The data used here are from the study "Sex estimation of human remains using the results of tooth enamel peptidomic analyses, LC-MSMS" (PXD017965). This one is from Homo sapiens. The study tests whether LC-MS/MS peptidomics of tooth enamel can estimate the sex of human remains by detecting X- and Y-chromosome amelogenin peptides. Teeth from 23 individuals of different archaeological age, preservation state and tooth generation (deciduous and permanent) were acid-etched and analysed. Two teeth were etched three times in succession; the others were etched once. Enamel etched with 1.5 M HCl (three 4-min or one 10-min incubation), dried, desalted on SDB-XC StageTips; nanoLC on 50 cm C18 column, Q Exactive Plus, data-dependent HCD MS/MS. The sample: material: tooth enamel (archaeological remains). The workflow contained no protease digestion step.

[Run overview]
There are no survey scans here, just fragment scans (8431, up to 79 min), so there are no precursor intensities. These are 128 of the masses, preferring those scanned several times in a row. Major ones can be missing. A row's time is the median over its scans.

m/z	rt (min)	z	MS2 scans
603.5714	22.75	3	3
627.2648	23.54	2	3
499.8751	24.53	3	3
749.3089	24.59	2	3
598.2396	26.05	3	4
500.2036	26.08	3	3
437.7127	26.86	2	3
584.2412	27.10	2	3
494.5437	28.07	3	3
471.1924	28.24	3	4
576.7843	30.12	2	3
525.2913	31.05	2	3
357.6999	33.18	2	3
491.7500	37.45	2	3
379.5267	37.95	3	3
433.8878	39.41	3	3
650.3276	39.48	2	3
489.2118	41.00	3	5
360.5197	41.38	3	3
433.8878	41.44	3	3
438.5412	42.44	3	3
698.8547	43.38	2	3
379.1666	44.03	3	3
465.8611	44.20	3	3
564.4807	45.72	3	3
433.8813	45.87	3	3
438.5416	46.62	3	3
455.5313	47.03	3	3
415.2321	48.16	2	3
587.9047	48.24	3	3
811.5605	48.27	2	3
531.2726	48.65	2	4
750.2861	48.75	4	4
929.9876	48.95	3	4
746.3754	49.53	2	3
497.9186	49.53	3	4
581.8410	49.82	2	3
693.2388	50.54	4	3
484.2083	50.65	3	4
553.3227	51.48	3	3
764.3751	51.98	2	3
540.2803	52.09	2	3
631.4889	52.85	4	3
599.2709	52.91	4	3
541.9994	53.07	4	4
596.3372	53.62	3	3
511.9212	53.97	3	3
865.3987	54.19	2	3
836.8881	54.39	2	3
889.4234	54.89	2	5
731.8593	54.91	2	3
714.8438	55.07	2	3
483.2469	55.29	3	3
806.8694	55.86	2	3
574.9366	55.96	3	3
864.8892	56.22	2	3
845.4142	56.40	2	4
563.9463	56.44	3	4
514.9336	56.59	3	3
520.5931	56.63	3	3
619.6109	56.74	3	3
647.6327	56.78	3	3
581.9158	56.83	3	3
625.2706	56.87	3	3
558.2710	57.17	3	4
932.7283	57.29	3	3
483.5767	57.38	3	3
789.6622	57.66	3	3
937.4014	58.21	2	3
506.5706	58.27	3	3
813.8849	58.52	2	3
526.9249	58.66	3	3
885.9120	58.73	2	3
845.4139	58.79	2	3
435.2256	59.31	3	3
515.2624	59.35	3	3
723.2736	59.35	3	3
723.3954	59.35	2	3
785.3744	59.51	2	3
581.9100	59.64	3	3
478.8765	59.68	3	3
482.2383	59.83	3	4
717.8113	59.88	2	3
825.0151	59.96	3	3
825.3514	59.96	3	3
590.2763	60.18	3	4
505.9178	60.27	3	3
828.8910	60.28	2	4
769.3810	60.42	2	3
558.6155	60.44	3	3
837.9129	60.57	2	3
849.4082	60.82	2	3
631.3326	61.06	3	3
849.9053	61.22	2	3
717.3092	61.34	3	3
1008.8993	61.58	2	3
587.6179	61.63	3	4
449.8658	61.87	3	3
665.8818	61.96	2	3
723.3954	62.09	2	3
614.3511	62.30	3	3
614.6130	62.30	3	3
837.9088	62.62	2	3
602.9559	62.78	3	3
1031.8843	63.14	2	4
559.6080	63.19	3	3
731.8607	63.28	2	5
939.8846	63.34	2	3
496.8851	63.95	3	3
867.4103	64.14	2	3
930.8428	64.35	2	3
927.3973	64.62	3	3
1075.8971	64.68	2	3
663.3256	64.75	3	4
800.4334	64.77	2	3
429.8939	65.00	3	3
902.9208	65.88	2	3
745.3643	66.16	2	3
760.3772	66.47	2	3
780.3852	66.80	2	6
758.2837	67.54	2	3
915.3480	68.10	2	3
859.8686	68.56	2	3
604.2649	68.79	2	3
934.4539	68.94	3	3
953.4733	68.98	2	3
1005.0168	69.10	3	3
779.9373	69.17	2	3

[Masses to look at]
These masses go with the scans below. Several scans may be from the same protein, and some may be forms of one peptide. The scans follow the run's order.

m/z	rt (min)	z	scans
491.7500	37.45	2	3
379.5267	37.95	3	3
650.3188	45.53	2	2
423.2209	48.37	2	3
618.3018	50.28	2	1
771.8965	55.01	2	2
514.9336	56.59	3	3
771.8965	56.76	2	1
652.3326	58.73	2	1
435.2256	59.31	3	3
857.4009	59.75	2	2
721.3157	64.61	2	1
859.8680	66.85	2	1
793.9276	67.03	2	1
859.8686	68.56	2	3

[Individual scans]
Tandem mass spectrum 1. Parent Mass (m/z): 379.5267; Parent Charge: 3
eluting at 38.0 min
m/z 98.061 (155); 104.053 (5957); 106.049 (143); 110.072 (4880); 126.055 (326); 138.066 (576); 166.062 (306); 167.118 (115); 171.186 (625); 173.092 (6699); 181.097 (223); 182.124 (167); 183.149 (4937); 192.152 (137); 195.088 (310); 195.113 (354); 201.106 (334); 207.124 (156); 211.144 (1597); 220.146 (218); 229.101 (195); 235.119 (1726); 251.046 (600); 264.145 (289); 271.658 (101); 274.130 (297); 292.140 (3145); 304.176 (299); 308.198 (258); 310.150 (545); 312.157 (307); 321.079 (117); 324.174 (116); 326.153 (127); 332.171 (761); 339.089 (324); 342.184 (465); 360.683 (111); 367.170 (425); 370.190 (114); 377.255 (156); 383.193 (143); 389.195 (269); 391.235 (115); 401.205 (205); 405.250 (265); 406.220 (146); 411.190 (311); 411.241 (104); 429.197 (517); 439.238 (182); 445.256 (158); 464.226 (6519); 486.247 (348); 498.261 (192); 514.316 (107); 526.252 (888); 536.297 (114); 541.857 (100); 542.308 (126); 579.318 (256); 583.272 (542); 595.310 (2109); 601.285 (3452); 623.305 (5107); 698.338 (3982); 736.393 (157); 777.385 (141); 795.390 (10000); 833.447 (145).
Interpreted peaks:
| m/z | ion |
|---|---|
| 104.053 | immonium M |
| 110.072 | immonium H |
| 167.118 | internal-PP-CO |
| 173.092 | y2+ |
| 183.149 | internal-PL-CO |
| 195.088 | internal-GH |
| 195.113 | internal-PP |
| 201.106 | a2+ |
| 207.124 | internal-PH-CO |
| 211.144 | internal-PL |
| 229.101 | b2+ |
| 235.119 | internal-PH |
| 292.140 | y3-H2O+ |
| 308.198 | internal-PLP |
| 310.150 | y3+ |
| 324.174 | b3-H2O+ |
| 332.171 | internal-PPH |
| 342.184 | b3+ |
| 367.170 | y4+ |
| 389.195 | internal-PHPG |
| 405.250 | internal-PLPP |
| 411.241 | a4+ |
| 429.197 | internal-HPGH |
| 439.238 | b4+ |
| 445.256 | internal-LPPH |
| 464.226 | y5+ |
| 486.247 | internal-PPHPG |
| 526.252 | internal-PHPGH |
| 542.308 | internal-PLPPH |
| 601.285 | y6+ |
| 623.305 | internal-PPHPGH |
| 698.338 | y7+ |
| 795.390 | y8+ |
Call: MPLPPHPGHPG - confident, 99%
Protein: Amelogenin, X isoform (AMELX, Q99217) (or a close relative)

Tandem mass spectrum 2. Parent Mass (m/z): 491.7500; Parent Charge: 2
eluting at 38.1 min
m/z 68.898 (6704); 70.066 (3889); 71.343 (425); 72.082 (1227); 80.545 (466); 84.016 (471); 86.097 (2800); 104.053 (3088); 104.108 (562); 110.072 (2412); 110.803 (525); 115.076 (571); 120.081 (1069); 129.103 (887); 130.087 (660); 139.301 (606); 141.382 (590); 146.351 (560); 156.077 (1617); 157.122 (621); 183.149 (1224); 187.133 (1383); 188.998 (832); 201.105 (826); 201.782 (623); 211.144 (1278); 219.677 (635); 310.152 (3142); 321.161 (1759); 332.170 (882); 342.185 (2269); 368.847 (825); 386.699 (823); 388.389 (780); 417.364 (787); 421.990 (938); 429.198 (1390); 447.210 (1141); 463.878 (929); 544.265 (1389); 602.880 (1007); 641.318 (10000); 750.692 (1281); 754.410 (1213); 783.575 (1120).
Compared with scan 1, this peptide measures about 154.07 Da lighter. Shared peaks include scan 1's b3+. Moved by the same mass: that scan's y3+ to 156.077 (y1+ here), y5+ to 310.152 (y3+ here), y6+ to 447.210 (y4+ here), y7+ to 544.265 (y5+ here), y8+ to 641.318 (y6+ here).
Interpreted peaks:
| m/z | ion |
|---|---|
| 70.066 | immonium P |
| 86.097 | immonium L/I |
| 104.053 | immonium M |
| 110.072 | immonium H |
| 156.077 | y1+ |
| 183.149 | internal-PL-CO |
| 201.105 | a2+ |
| 211.144 | internal-PL |
| 310.152 | y3+ |
| 321.161 | y6++ |
| 332.170 | internal-PPH |
| 342.185 | b3+ |
| 429.198 | y4-H2O+ |
| 447.210 | y4+ |
| 544.265 | y5+ |
| 641.318 | y6+ |
| 754.410 | y7+ |
Call: MPLPPHPGH - confident, 99%
Protein: Amelogenin, X isoform (AMELX, Q99217) (or a close relative)

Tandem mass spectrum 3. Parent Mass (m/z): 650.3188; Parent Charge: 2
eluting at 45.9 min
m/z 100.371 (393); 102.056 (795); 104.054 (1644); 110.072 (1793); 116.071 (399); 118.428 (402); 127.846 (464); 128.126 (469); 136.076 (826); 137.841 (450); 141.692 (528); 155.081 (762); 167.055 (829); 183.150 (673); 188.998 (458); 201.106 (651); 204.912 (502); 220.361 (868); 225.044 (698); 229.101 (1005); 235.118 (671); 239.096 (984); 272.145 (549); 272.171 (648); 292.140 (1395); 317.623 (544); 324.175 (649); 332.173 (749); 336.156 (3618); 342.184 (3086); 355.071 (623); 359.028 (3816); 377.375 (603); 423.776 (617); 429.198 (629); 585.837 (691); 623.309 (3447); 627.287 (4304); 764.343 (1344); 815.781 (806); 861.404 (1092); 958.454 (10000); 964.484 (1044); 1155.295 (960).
Relative to scan 1, the neutral mass is about 163.06 Da heavier. Shared peaks include that scan's b2+ and b3+. Moved by the same mass: scan 1's y2+ to 336.156 (y3+ here), y5+ to 627.287 (y6+ here), y6+ to 764.343 (y7+ here), y7+ to 861.404 (y8+ here), y8+ to 958.454 (y9+ here).
Interpreted peaks:
| m/z | ion |
|---|---|
| 104.054 | immonium M |
| 110.072 | immonium H |
| 136.076 | immonium Y |
| 155.081 | internal-PG |
| 201.106 | a2+ |
| 229.101 | b2+ |
| 235.118 | internal-PH |
| 292.140 | internal-HPG |
| 324.175 | b3-H2O+ |
| 332.173 | internal-PPH |
| 336.156 | y3+ |
| 342.184 | b3+ |
| 429.198 | internal-HPGH |
| 623.309 | internal-PPHPGH |
| 627.287 | y6+ |
| 764.343 | y7+ |
| 861.404 | y8+ |
| 958.454 | y9+ |
| 964.484 | b9+ |
Call: MPLPPHPGHPGY - confident, 99%
Protein: Amelogenin, X isoform (AMELX, Q99217) (or a close relative)

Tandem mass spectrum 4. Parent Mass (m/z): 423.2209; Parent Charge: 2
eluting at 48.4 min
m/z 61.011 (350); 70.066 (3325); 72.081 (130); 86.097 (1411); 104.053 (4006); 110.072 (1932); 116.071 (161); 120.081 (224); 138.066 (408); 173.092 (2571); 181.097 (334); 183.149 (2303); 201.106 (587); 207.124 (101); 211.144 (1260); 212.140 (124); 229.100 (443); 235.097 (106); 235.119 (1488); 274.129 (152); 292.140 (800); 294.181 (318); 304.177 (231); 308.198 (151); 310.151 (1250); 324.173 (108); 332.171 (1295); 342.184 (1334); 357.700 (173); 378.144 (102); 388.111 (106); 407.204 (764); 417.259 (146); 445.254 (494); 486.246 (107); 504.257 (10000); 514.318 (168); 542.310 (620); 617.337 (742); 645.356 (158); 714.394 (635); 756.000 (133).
Against scan 2, this peptide measures about 137.06 Da lighter. Shared peaks include that scan's b3+. Moved by the same mass: scan 2's y3+ to 173.092 (y2+ here), y4+ to 310.151 (y3+ here), y5+ to 407.204 (y4+ here), y6+ to 504.257 (y5+ here).
Interpreted peaks:
| m/z | ion |
|---|---|
| 70.066 | immonium P |
| 86.097 | immonium L/I |
| 104.053 | immonium M |
| 110.072 | immonium H |
| 173.092 | y2+ |
| 183.149 | internal-PL-CO |
| 201.106 | a2+ |
| 207.124 | internal-PH-CO |
| 211.144 | internal-PL |
| 229.100 | b2+ |
| 235.119 | internal-PH |
| 292.140 | y3-H2O+ |
| 308.198 | internal-PLP |
| 310.151 | y3+ |
| 324.173 | b3-H2O+ |
| 332.171 | internal-PPH |
| 342.184 | b3+ |
| 357.700 | y7++ |
| 407.204 | y4+ |
| 445.254 | internal-LPPH |
| 504.257 | y5+ |
| 542.310 | internal-PLPPH |
| 617.337 | y6+ |
| 714.394 | y7+ |
Call: MPLPPHPG - confident, 99%
Protein: Amelogenin, X isoform (AMELX, Q99217) (or a close relative)

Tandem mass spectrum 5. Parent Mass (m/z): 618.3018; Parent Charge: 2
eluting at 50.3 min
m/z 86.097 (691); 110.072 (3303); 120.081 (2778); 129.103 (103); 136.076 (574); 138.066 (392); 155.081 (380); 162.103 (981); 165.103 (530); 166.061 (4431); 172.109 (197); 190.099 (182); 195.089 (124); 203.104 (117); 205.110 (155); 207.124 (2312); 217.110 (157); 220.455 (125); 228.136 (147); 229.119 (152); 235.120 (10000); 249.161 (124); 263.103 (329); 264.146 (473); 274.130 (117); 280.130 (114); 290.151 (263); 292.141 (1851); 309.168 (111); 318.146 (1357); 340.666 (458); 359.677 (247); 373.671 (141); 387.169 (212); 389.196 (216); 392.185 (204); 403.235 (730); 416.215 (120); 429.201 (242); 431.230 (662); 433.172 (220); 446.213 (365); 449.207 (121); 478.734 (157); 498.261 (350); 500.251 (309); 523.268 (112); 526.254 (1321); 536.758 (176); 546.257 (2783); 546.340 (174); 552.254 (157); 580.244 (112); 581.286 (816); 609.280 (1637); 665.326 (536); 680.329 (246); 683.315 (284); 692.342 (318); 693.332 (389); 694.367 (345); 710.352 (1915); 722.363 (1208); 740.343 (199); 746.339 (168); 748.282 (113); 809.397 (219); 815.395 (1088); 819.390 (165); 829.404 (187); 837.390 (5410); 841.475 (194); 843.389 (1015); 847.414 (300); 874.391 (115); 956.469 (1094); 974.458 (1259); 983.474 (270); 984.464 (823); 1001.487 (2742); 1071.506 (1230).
Interpreted peaks:
| m/z | ion |
|---|---|
| 86.097 | immonium L/I |
| 110.072 | immonium H |
| 120.081 | immonium F |
| 136.076 | immonium Y |
| 155.081 | internal-PG |
| 195.089 | internal-GH |
| 207.124 | a2+ |
| 217.110 | b2-H2O+ |
| 228.136 | internal-IN |
| 235.120 | b2+ |
| 263.103 | y2-NH3+ |
| 280.130 | y2+ |
| 292.141 | internal-HPG |
| 318.146 | internal-PGY |
| 340.666 | b7++ |
| 389.196 | b4+ |
| 429.201 | internal-HPGH |
| 431.230 | internal-PGYI |
| 446.213 | internal-PGHPG |
| 478.734 | b9++ |
| 498.261 | a5+ |
| 526.254 | b5+ |
| 609.280 | internal-PGHPGY |
| 680.329 | b7+ |
| 693.332 | y6-NH3+ |
| 710.352 | y6+ |
| 815.395 | a8+ |
| 843.389 | b8+ |
| 847.414 | y7+ |
| 956.469 | b9+ |
| 984.464 | y9-NH3+ |
| 1001.487 | y9+ |
Call: PHPGHPGYINF - confident, 98%
Protein: Amelogenin, X isoform (AMELX, Q99217) (or a close relative)

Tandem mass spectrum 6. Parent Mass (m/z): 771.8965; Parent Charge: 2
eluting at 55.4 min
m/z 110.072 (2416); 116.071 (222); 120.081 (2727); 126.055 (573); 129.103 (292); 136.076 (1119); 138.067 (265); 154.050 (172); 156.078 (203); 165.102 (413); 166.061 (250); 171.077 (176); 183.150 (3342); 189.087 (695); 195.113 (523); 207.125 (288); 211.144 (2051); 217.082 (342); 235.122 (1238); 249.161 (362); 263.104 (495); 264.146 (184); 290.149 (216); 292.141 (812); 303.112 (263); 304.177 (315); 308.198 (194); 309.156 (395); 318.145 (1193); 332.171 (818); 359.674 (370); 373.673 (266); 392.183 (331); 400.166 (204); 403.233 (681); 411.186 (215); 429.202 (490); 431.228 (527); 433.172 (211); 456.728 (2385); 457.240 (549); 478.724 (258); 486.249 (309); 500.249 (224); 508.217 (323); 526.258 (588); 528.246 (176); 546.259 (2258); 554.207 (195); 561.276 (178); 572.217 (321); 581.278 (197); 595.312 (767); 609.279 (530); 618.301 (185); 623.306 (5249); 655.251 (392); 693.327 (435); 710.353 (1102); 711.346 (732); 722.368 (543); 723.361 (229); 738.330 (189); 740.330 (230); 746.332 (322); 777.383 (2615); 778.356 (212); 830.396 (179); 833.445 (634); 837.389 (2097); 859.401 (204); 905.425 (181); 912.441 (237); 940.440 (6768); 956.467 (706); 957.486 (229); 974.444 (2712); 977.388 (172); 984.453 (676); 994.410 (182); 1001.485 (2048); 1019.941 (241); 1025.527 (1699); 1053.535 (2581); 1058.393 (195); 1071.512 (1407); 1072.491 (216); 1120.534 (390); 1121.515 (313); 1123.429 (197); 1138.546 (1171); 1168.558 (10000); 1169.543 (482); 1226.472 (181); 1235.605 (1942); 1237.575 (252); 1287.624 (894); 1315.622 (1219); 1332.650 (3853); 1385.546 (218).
Against scan 5, this peptide measures about 307.19 Da heavier. Recurring here: scan 5's y6+ and y9+. Shifted by that mass: that scan's b5+ to 833.445 (b8+ here).
Interpreted peaks:
| m/z | ion |
|---|---|
| 110.072 | immonium H |
| 120.081 | immonium F |
| 136.076 | immonium Y |
| 183.150 | a2+ |
| 211.144 | b2+ |
| 263.104 | y2-NH3+ |
| 292.141 | internal-HPG |
| 308.198 | b3+ |
| 318.145 | internal-PGY |
| 332.171 | internal-PPH |
| 429.202 | internal-HPGH |
| 431.228 | internal-PGYI |
| 486.249 | internal-PPHPG |
| 609.279 | internal-PGHPGY |
| 618.301 | y11++ |
| 623.306 | internal-PPHPGH |
| 693.327 | y6-NH3+ |
| 710.353 | y6+ |
| 833.445 | b8+ |
| 984.453 | y9-NH3+ |
| 1001.485 | y9+ |
| 1121.515 | y10-NH3+ |
| 1138.546 | y10+ |
| 1235.605 | y11+ |
| 1315.622 | y12-NH3+ |
| 1332.650 | y12+ |
Call: PLPPHPGHPGYINF - probable, 90%
Protein: Amelogenin, X isoform (AMELX, Q99217) (or a close relative)

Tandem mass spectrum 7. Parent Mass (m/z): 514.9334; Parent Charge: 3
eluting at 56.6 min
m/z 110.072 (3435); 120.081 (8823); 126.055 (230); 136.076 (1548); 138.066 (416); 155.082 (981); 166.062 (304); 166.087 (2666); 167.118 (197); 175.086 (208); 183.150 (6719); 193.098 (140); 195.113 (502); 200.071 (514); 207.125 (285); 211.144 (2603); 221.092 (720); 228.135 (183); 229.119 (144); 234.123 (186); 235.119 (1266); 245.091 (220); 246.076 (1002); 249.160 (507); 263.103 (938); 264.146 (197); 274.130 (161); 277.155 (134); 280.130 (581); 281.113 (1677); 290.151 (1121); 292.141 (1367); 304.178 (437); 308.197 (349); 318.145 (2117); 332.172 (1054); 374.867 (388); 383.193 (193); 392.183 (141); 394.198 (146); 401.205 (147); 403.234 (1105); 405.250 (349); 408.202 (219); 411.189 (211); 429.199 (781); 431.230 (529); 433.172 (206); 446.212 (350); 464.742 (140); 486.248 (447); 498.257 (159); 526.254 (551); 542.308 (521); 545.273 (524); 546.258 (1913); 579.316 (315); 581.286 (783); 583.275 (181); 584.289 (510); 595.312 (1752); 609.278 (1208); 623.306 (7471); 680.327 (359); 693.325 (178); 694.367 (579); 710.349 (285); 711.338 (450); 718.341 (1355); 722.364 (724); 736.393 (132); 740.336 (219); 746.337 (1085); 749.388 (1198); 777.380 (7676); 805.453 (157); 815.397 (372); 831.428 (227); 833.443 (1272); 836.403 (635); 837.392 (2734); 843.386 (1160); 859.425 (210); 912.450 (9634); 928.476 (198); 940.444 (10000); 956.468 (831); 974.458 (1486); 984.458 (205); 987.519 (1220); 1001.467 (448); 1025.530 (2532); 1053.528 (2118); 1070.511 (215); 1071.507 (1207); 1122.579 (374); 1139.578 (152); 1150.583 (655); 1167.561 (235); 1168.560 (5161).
The same neutral mass as scan 6, in a different charge state. Recurring here: scan 6's b2+, b3+, b8+ and y6+.
Interpreted peaks:
| m/z | ion |
|---|---|
| 110.072 | immonium H |
| 120.081 | immonium F |
| 136.076 | immonium Y |
| 166.087 | y1+ |
| 183.150 | a2+ |
| 211.144 | b2+ |
| 263.103 | y2-NH3+ |
| 280.130 | y2+ |
| 292.141 | internal-HPG |
| 308.197 | b3+ |
| 318.145 | internal-PGY |
| 332.172 | internal-PPH |
| 405.250 | b4+ |
| 429.199 | internal-HPGH |
| 431.230 | internal-PGYI |
| 446.212 | internal-PGHPG |
| 486.248 | internal-PPHPG |
| 526.254 | internal-PHPGH |
| 542.308 | b5+ |
| 545.273 | internal-PGYIN |
| 609.278 | internal-PGHPGY |
| 623.306 | internal-PPHPGH |
| 693.325 | y6-NH3+ |
| 710.349 | y6+ |
| 805.453 | a8+ |
| 833.443 | b8+ |
| 984.458 | y9-NH3+ |
| 987.519 | b10+ |
| 1122.579 | a11+ |
| 1150.583 | b11+ |
Call: PLPPHPGHPGYINF - confident, 99%
Protein: Amelogenin, X isoform (AMELX, Q99217) (or a close relative)

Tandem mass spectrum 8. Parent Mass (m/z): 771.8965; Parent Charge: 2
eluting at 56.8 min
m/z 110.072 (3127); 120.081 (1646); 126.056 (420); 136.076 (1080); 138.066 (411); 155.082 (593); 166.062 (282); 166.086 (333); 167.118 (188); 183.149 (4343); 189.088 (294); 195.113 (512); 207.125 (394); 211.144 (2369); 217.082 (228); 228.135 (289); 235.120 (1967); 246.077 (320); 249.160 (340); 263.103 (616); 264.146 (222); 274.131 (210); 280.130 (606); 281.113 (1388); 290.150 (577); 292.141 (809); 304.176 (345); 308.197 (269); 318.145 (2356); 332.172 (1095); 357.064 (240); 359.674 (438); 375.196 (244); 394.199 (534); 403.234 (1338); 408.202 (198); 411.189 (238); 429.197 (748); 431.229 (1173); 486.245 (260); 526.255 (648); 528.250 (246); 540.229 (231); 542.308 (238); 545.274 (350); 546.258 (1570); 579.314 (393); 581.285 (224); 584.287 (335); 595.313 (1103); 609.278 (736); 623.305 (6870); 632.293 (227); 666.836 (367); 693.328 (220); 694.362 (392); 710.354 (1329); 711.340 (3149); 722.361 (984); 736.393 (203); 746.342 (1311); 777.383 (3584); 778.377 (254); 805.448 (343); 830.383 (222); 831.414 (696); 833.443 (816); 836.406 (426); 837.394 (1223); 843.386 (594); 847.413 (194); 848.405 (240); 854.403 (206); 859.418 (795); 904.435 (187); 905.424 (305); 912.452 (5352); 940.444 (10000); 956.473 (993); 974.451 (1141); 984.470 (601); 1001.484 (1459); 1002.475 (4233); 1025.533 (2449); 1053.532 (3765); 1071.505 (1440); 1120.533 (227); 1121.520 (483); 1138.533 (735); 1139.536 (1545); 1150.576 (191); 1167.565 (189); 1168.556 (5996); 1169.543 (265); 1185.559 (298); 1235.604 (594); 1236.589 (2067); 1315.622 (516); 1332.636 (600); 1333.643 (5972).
The same precursor as scan 6. Recurring here: that scan's b2+, b3+, b8+, y6+, y9+, y10+, y11+ and y12+.
Interpreted peaks:
| m/z | ion |
|---|---|
| 110.072 | immonium H |
| 120.081 | immonium F |
| 136.076 | immonium Y |
| 166.086 | y1+ |
| 183.149 | a2+ |
| 211.144 | b2+ |
| 263.103 | y2-NH3+ |
| 280.130 | y2+ |
| 292.141 | internal-HPG |
| 308.197 | b3+ |
| 318.145 | internal-PGY |
| 332.172 | internal-PPH |
| 429.197 | internal-HPGH |
| 431.229 | internal-PGYI |
| 486.245 | internal-PPHPG |
| 526.255 | internal-PHPGH |
| 542.308 | b5+ |
| 545.274 | internal-PGYIN |
| 609.278 | internal-PGHPGY |
| 623.305 | internal-PPHPGH |
| 666.836 | y12++ |
| 693.328 | y6-NH3+ |
| 710.354 | y6+ |
| 805.448 | a8+ |
| 830.383 | y7-NH3+ |
| 833.443 | b8+ |
| 847.413 | y7+ |
| 904.435 | y8+ |
| 984.470 | y9-NH3+ |
| 1001.484 | y9+ |
| 1121.520 | y10-NH3+ |
| 1138.533 | y10+ |
| 1150.576 | b11+ |
| 1235.604 | y11+ |
| 1315.622 | y12-NH3+ |
| 1332.636 | y12+ |
Call: PLPPHPGHPGYINF - confident, 99%
Protein: Amelogenin, X isoform (AMELX, Q99217) (or a close relative)

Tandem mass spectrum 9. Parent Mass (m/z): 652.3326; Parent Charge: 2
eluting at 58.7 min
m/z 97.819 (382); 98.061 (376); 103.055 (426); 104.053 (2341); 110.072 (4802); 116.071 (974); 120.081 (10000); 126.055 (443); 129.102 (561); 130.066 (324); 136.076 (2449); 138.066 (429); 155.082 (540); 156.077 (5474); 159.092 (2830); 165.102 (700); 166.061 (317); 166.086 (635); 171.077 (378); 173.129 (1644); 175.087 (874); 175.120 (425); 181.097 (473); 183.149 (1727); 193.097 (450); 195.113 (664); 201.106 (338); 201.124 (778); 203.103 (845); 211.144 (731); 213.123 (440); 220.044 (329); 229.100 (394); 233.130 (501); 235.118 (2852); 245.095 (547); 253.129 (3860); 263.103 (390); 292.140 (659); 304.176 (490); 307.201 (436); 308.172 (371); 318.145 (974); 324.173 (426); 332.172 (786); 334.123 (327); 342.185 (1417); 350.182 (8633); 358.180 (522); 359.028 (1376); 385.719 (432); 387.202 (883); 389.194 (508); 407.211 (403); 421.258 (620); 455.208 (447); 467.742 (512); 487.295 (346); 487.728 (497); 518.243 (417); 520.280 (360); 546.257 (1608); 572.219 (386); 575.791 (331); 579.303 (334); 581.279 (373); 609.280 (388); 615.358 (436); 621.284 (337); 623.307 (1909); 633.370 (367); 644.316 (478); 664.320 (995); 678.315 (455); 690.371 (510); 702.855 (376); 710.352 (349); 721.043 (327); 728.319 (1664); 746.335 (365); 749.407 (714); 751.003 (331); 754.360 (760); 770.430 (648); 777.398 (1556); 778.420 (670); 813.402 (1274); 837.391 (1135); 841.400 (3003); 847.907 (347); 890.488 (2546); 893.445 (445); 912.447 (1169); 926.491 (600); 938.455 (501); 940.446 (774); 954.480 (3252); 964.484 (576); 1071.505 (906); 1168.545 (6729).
Interpreted peaks:
| m/z | ion |
|---|---|
| 104.053 | immonium M |
| 110.072 | immonium H |
| 138.066 | y1-H2O+ |
| 156.077 | y1+ |
| 159.092 | immonium W |
| 173.129 | a2+ |
| 201.124 | b2+ |
| 235.118 | y2-H2O+ |
| 253.129 | y2+ |
| 308.172 | internal-HGL |
| 332.172 | y3-H2O+ |
| 350.182 | y3+ |
| 385.719 | y7++ |
| 387.202 | b3+ |
| 421.258 | internal-HGLL |
| 455.208 | internal-M[Oxidation]HGL |
| 633.370 | y6+ |
| 664.320 | b6-CH4SO+ |
| 728.319 | b6+ |
| 770.430 | y7+ |
| 813.402 | a7+ |
| 841.400 | b7+ |
| 890.488 | b8-CH4SO+ |
| 926.491 | a8+ |
| 954.480 | b8+ |
Call: SLWM[Oxidation]HGLLPPH - confident, 99%
Protein: Ameloblastin (AMBN, Q9NP70)

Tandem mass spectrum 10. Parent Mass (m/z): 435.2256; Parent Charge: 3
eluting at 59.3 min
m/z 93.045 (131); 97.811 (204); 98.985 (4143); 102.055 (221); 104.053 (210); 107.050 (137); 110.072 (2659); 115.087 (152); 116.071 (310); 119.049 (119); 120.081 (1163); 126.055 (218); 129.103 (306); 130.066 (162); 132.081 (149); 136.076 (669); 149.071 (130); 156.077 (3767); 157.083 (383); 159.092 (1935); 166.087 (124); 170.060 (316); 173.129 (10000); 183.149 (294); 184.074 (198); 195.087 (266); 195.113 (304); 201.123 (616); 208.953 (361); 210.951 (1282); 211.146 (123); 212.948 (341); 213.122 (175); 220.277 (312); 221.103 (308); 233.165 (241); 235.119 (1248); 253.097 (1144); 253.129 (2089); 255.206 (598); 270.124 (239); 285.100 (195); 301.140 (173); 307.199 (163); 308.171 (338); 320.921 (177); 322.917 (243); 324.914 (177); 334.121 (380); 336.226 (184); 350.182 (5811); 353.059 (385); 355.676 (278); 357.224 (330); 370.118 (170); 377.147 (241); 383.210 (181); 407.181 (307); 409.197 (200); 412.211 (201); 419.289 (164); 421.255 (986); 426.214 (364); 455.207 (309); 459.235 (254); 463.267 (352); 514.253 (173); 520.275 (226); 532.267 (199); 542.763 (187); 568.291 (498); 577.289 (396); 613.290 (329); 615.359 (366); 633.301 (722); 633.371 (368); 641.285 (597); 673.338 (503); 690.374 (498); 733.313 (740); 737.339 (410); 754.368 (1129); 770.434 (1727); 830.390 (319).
Same neutral mass as scan 9, at another charge. Shared peaks include that scan's b2+, y1+, y2+, y3+, y6+ and y7+.
Interpreted peaks:
| m/z | ion |
|---|---|
| 104.053 | immonium M |
| 110.072 | immonium H |
| 156.077 | y1+ |
| 159.092 | immonium W |
| 173.129 | a2+ |
| 183.149 | internal-LP-CO |
| 195.087 | internal-HG |
| 195.113 | internal-PP |
| 201.123 | b2+ |
| 211.146 | internal-LP |
| 235.119 | y2-H2O+ |
| 253.129 | y2+ |
| 285.100 | internal-M[Oxidation]H |
| 308.171 | internal-HGL |
| 334.121 | internal-WM[Oxidation] |
| 350.182 | y3+ |
| 421.255 | internal-HGLL |
| 455.207 | internal-M[Oxidation]HGL |
| 459.235 | y8++ |
| 463.267 | y4+ |
| 633.371 | y6+ |
| 770.434 | y7+ |
Call: SLWM[Oxidation]HGLLPPH - confident, 99%
Protein: Ameloblastin (AMBN, Q9NP70)

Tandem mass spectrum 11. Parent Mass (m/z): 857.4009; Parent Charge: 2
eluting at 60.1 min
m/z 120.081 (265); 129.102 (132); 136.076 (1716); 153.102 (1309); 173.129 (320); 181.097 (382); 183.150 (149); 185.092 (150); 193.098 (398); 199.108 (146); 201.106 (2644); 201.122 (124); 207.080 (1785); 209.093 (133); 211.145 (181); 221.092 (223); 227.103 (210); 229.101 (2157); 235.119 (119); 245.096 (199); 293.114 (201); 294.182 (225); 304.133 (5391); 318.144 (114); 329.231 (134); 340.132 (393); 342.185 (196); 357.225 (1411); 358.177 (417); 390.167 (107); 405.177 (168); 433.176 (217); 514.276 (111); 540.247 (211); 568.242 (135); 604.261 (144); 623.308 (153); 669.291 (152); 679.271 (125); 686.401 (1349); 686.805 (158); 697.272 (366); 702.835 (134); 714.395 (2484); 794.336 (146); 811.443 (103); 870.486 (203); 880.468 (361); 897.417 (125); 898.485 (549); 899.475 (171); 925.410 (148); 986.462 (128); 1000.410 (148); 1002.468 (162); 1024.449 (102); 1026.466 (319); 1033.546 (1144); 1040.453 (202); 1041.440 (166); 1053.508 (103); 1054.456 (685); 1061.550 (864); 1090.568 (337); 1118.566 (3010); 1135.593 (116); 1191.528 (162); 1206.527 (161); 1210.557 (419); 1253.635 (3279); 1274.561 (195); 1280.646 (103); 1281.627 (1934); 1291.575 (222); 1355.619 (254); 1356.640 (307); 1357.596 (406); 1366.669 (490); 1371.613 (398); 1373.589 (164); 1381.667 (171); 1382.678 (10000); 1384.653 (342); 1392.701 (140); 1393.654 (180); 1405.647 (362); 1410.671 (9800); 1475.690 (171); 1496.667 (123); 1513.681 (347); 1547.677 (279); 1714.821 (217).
Interpreted peaks:
| m/z | ion |
|---|---|
| 136.076 | immonium Y |
| 173.129 | a2+ |
| 185.092 | internal-PS |
| 193.098 | internal-YG-CO |
| 199.108 | internal-EP-CO |
| 201.106 | internal-PM-CO |
| 201.122 | b2+ |
| 207.080 | y2+ |
| 209.093 | internal-EP-H2O |
| 221.092 | internal-YG |
| 227.103 | internal-EP |
| 229.101 | internal-PM |
| 293.114 | internal-YE |
| 304.133 | y3+ |
| 329.231 | a3+ |
| 357.225 | b3+ |
| 358.177 | internal-PPY |
| 390.167 | internal-YEP |
| 405.177 | internal-PSYG |
| 433.176 | y4+ |
| 514.276 | internal-RPPY |
| 568.242 | internal-PSYGY |
| 686.401 | a6+ |
| 714.395 | b6+ |
| 811.443 | b7+ |
| 870.486 | a8+ |
| 880.468 | b8-H2O+ |
| 898.485 | b8+ |
| 1000.410 | y9+ |
| 1033.546 | a9+ |
| 1061.550 | b9+ |
| 1090.568 | a10+ |
| 1118.566 | b10+ |
| 1253.635 | a11+ |
| 1281.627 | b11+ |
| 1382.678 | a12+ |
| 1393.654 | b12-NH3+ |
| 1410.671 | b12+ |
| 1496.667 | y13-NH3+ |
| 1513.681 | y13+ |
Call: SIRPPYPSYGYEPMG - confident, 99%
Protein: Amelogenin, X isoform (AMELX, Q99217)

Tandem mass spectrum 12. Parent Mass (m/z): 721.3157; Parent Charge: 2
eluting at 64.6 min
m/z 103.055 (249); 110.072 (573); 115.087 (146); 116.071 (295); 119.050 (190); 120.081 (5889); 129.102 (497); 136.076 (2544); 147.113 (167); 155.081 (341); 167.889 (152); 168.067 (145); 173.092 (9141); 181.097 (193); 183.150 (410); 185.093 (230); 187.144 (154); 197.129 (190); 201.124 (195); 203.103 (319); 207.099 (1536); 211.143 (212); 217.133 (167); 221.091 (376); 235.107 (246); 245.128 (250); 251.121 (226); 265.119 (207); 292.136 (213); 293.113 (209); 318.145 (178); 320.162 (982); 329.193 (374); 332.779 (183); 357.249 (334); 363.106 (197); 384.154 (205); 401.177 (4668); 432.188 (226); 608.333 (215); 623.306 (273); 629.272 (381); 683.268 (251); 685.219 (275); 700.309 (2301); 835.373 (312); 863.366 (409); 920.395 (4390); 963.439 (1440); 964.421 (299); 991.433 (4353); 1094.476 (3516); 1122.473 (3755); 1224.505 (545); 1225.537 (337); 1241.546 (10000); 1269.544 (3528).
Interpreted peaks:
| m/z | ion |
|---|---|
| 120.081 | immonium F |
| 136.076 | immonium Y |
| 155.081 | y2-H2O+ |
| 173.092 | y2+ |
| 217.133 | internal-FP-CO |
| 221.091 | internal-YG |
| 235.107 | internal-AY |
| 245.128 | internal-FP |
| 320.162 | y3+ |
| 384.154 | b3-NH3+ |
| 401.177 | b3+ |
| 432.188 | b7++ |
| 629.272 | b5+ |
| 700.309 | b6+ |
| 835.373 | a7+ |
| 863.366 | b7+ |
| 920.395 | b8+ |
| 963.439 | a9+ |
| 991.433 | b9+ |
| 1094.476 | a10+ |
| 1122.473 | b10+ |
| 1241.546 | a11+ |
| 1269.544 | b11+ |
Call: REDPMAYGAMFPG - confident, 99%
Protein: Ameloblastin (AMBN, Q9NP70)

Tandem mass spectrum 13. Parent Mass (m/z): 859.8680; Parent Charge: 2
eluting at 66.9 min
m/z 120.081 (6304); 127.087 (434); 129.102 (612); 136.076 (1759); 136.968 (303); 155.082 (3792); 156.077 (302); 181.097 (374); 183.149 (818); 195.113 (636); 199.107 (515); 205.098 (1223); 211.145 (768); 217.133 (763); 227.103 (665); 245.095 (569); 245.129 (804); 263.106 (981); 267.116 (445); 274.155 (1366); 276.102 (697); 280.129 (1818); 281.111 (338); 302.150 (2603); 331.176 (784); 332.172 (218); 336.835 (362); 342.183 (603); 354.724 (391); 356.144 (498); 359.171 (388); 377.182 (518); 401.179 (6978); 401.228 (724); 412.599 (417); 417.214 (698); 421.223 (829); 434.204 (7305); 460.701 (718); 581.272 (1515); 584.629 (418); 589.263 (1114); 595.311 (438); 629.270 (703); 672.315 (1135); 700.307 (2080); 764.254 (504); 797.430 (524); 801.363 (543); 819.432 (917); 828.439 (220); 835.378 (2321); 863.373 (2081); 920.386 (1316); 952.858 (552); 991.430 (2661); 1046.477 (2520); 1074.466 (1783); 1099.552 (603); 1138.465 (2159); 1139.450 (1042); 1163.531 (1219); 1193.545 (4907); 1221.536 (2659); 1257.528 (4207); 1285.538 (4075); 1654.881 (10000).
Against scan 12, the neutral mass is about 277.10 Da heavier. The peaks in common include that scan's b3+, b5+, b6+, b7+, b8+ and b9+.
Interpreted peaks:
| m/z | ion |
|---|---|
| 120.081 | immonium F |
| 136.076 | immonium Y |
| 276.102 | internal-GAM[Oxidation] |
| 280.129 | y3+ |
| 302.150 | internal-FPG |
| 359.171 | internal-PGFG |
| 401.179 | b3+ |
| 434.204 | y5+ |
| 460.701 | b8++ |
| 581.272 | y6+ |
| 629.270 | b5+ |
| 672.315 | a6+ |
| 700.307 | b6+ |
| 835.378 | a7+ |
| 863.373 | b7+ |
| 920.386 | b8+ |
| 991.430 | b9+ |
| 1074.466 | b10-CH4SO+ |
| 1138.465 | b10+ |
| 1221.536 | b11-CH4SO+ |
| 1285.538 | b11+ |
Call: REDPMAYGAM[Oxidation]FPGFGG - confident, 99%
Protein: Ameloblastin (AMBN, Q9NP70)

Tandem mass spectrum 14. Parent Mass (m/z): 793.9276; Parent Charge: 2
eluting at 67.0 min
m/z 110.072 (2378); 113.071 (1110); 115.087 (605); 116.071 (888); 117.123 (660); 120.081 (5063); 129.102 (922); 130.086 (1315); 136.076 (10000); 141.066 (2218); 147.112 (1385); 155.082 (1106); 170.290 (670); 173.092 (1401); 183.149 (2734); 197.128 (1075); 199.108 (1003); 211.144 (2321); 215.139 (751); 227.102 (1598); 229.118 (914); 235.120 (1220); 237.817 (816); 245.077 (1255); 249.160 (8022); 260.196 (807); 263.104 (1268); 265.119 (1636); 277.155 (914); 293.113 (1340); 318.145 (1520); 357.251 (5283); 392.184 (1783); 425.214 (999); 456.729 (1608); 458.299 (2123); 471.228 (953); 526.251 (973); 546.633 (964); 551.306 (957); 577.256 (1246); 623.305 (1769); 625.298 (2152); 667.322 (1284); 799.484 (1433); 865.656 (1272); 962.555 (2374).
Interpreted peaks:
| m/z | ion |
|---|---|
| 120.081 | immonium F |
| 129.102 | y1-H2O+ |
| 130.086 | y1-NH3+ |
| 136.076 | immonium Y |
| 147.112 | y1+ |
| 183.149 | internal-PL-CO |
| 197.128 | internal-LT-H2O |
| 199.108 | internal-TP |
| 211.144 | internal-PL |
| 215.139 | internal-LT |
| 229.118 | internal-EV |
| 249.160 | a2+ |
| 260.196 | y2+ |
| 265.119 | internal-YE-CO |
| 277.155 | b2+ |
| 293.113 | internal-YE |
| 357.251 | y3+ |
| 392.184 | internal-YEV |
| 458.299 | y4+ |
| 625.298 | b5+ |
| 799.484 | y7+ |
| 962.555 | y8+ |
Call: YINFSYEVLTPLK - confident, 99%
Protein: Amelogenin, X isoform (AMELX, Q99217)

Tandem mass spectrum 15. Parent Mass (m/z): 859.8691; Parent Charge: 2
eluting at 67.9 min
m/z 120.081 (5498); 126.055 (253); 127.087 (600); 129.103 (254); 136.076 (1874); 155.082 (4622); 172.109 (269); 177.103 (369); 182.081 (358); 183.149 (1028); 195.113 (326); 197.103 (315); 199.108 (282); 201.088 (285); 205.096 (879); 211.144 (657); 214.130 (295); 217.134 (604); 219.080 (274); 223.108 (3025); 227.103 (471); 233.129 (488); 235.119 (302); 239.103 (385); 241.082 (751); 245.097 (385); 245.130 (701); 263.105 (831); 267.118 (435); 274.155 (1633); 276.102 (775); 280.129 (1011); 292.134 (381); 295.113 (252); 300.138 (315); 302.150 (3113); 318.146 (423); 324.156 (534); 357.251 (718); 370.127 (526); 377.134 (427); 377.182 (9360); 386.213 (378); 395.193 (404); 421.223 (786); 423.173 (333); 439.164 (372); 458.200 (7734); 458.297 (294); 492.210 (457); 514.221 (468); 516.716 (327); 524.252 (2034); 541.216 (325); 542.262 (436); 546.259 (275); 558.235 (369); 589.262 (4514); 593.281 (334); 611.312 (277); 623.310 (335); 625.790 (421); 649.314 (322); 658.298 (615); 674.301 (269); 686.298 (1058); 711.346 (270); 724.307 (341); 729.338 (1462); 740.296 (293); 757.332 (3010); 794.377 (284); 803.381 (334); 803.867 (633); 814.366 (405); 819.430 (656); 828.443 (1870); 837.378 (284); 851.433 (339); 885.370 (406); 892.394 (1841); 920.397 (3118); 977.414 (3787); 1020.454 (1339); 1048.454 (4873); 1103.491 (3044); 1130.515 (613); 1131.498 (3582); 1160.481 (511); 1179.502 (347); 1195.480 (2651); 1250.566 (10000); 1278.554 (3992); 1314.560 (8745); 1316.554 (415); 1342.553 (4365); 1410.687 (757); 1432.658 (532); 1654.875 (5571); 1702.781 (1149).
Interpreted peaks:
| m/z | ion |
|---|---|
| 120.081 | immonium F |
| 136.076 | immonium Y |
| 197.103 | b2-NH3+ |
| 205.096 | y2-H2O+ |
| 214.130 | b2+ |
| 223.108 | y2+ |
| 276.102 | internal-GAM[Oxidation] |
| 280.129 | y3+ |
| 300.138 | internal-PMA |
| 302.150 | internal-FPG |
| 377.182 | y4+ |
| 423.173 | internal-MAYG |
| 439.164 | internal-YGAM[Oxidation] |
| 458.200 | b4+ |
| 524.252 | y5+ |
| 658.298 | a6+ |
| 686.298 | b6+ |
| 729.338 | a7+ |
| 740.296 | b7-NH3+ |
| 757.332 | b7+ |
| 892.394 | a8+ |
| 920.397 | b8+ |
| 977.414 | b9+ |
| 1020.454 | a10+ |
| 1048.454 | b10+ |
| 1195.480 | b11+ |
| 1278.554 | b12-CH4SO+ |
| 1314.560 | a12+ |
| 1342.553 | b12+ |
Call: GREDPMAYGAM[Oxidation]FPGFG - confident, 99%
Protein: Ameloblastin (AMBN, Q9NP70)

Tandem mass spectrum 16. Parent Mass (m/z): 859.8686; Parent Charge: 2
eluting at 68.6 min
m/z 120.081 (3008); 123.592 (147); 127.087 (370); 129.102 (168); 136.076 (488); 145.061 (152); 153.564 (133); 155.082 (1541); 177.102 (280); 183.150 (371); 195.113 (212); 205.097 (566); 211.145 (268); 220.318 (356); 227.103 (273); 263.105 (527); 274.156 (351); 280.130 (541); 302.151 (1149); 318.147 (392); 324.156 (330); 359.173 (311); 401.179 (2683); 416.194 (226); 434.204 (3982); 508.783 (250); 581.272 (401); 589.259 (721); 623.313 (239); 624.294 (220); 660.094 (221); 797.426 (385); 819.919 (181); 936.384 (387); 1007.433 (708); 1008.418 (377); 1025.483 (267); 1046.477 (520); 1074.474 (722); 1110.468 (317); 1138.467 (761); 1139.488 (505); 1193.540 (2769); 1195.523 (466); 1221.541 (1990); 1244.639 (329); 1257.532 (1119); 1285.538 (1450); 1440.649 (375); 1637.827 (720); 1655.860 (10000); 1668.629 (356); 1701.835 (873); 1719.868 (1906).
Same precursor as scan 13, but 2 min later. A modification may sit on another residue here, which would move the fragments between the two sites. The peaks in common include that scan's b3+, b10+, b11+, y3+, y5+ and y6+.
Interpreted peaks:
| m/z | ion |
|---|---|
| 120.081 | immonium F |
| 136.076 | immonium Y |
| 280.130 | y3+ |
| 302.151 | internal-FPG |
| 359.173 | internal-PGFG |
| 401.179 | b3+ |
| 434.204 | y5+ |
| 581.272 | y6+ |
| 936.384 | b8+ |
| 1007.433 | b9+ |
| 1074.474 | y11+ |
| 1110.468 | a10+ |
| 1138.467 | b10+ |
| 1221.541 | b11-CH4SO+ |
| 1285.538 | b11+ |
Call: REDPM[Oxidation]AYGAMFPGFGG - probable, 90%
Protein: Ameloblastin (AMBN, Q9NP70)

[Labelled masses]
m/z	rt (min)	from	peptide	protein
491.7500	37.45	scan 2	MPLPPHPGH	AMELX (or a close relative)
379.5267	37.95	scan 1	MPLPPHPGHPG	AMELX (or a close relative)
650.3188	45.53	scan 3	MPLPPHPGHPGY	AMELX (or a close relative)
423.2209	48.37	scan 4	MPLPPHPG	AMELX (or a close relative)
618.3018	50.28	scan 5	PHPGHPGYINF	AMELX (or a close relative)
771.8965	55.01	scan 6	PLPPHPGHPGYINF	AMELX (or a close relative)
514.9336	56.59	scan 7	PLPPHPGHPGYINF	AMELX (or a close relative)
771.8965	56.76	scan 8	PLPPHPGHPGYINF	AMELX (or a close relative)
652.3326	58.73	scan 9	SLWM[Oxidation]HGLLPPH	AMBN
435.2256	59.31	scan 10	SLWM[Oxidation]HGLLPPH	AMBN
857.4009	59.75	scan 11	SIRPPYPSYGYEPMG	AMELX
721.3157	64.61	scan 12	REDPMAYGAMFPG	AMBN
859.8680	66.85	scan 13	REDPMAYGAM[Oxidation]FPGFGG	AMBN
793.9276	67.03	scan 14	YINFSYEVLTPLK	AMELX
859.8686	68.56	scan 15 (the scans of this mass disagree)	GREDPMAYGAM[Oxidation]FPGFG	AMBN

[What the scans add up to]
- Scans 1, 2, 3, 4, 5, 6, 7, 8, 11 and 14: 8 peptides of Amelogenin, X isoform (AMELX, Q99217). These scans cover residues 17-40 and 44-58 of its 191 residues. 6 of the peptides could also come from a close relative.
- Scans 9, 10, 12, 13, 15 and 16: 4 peptides of Ameloblastin (AMBN, Q9NP70). These scans cover residues 73-83 and 268-284 of its 447 residues.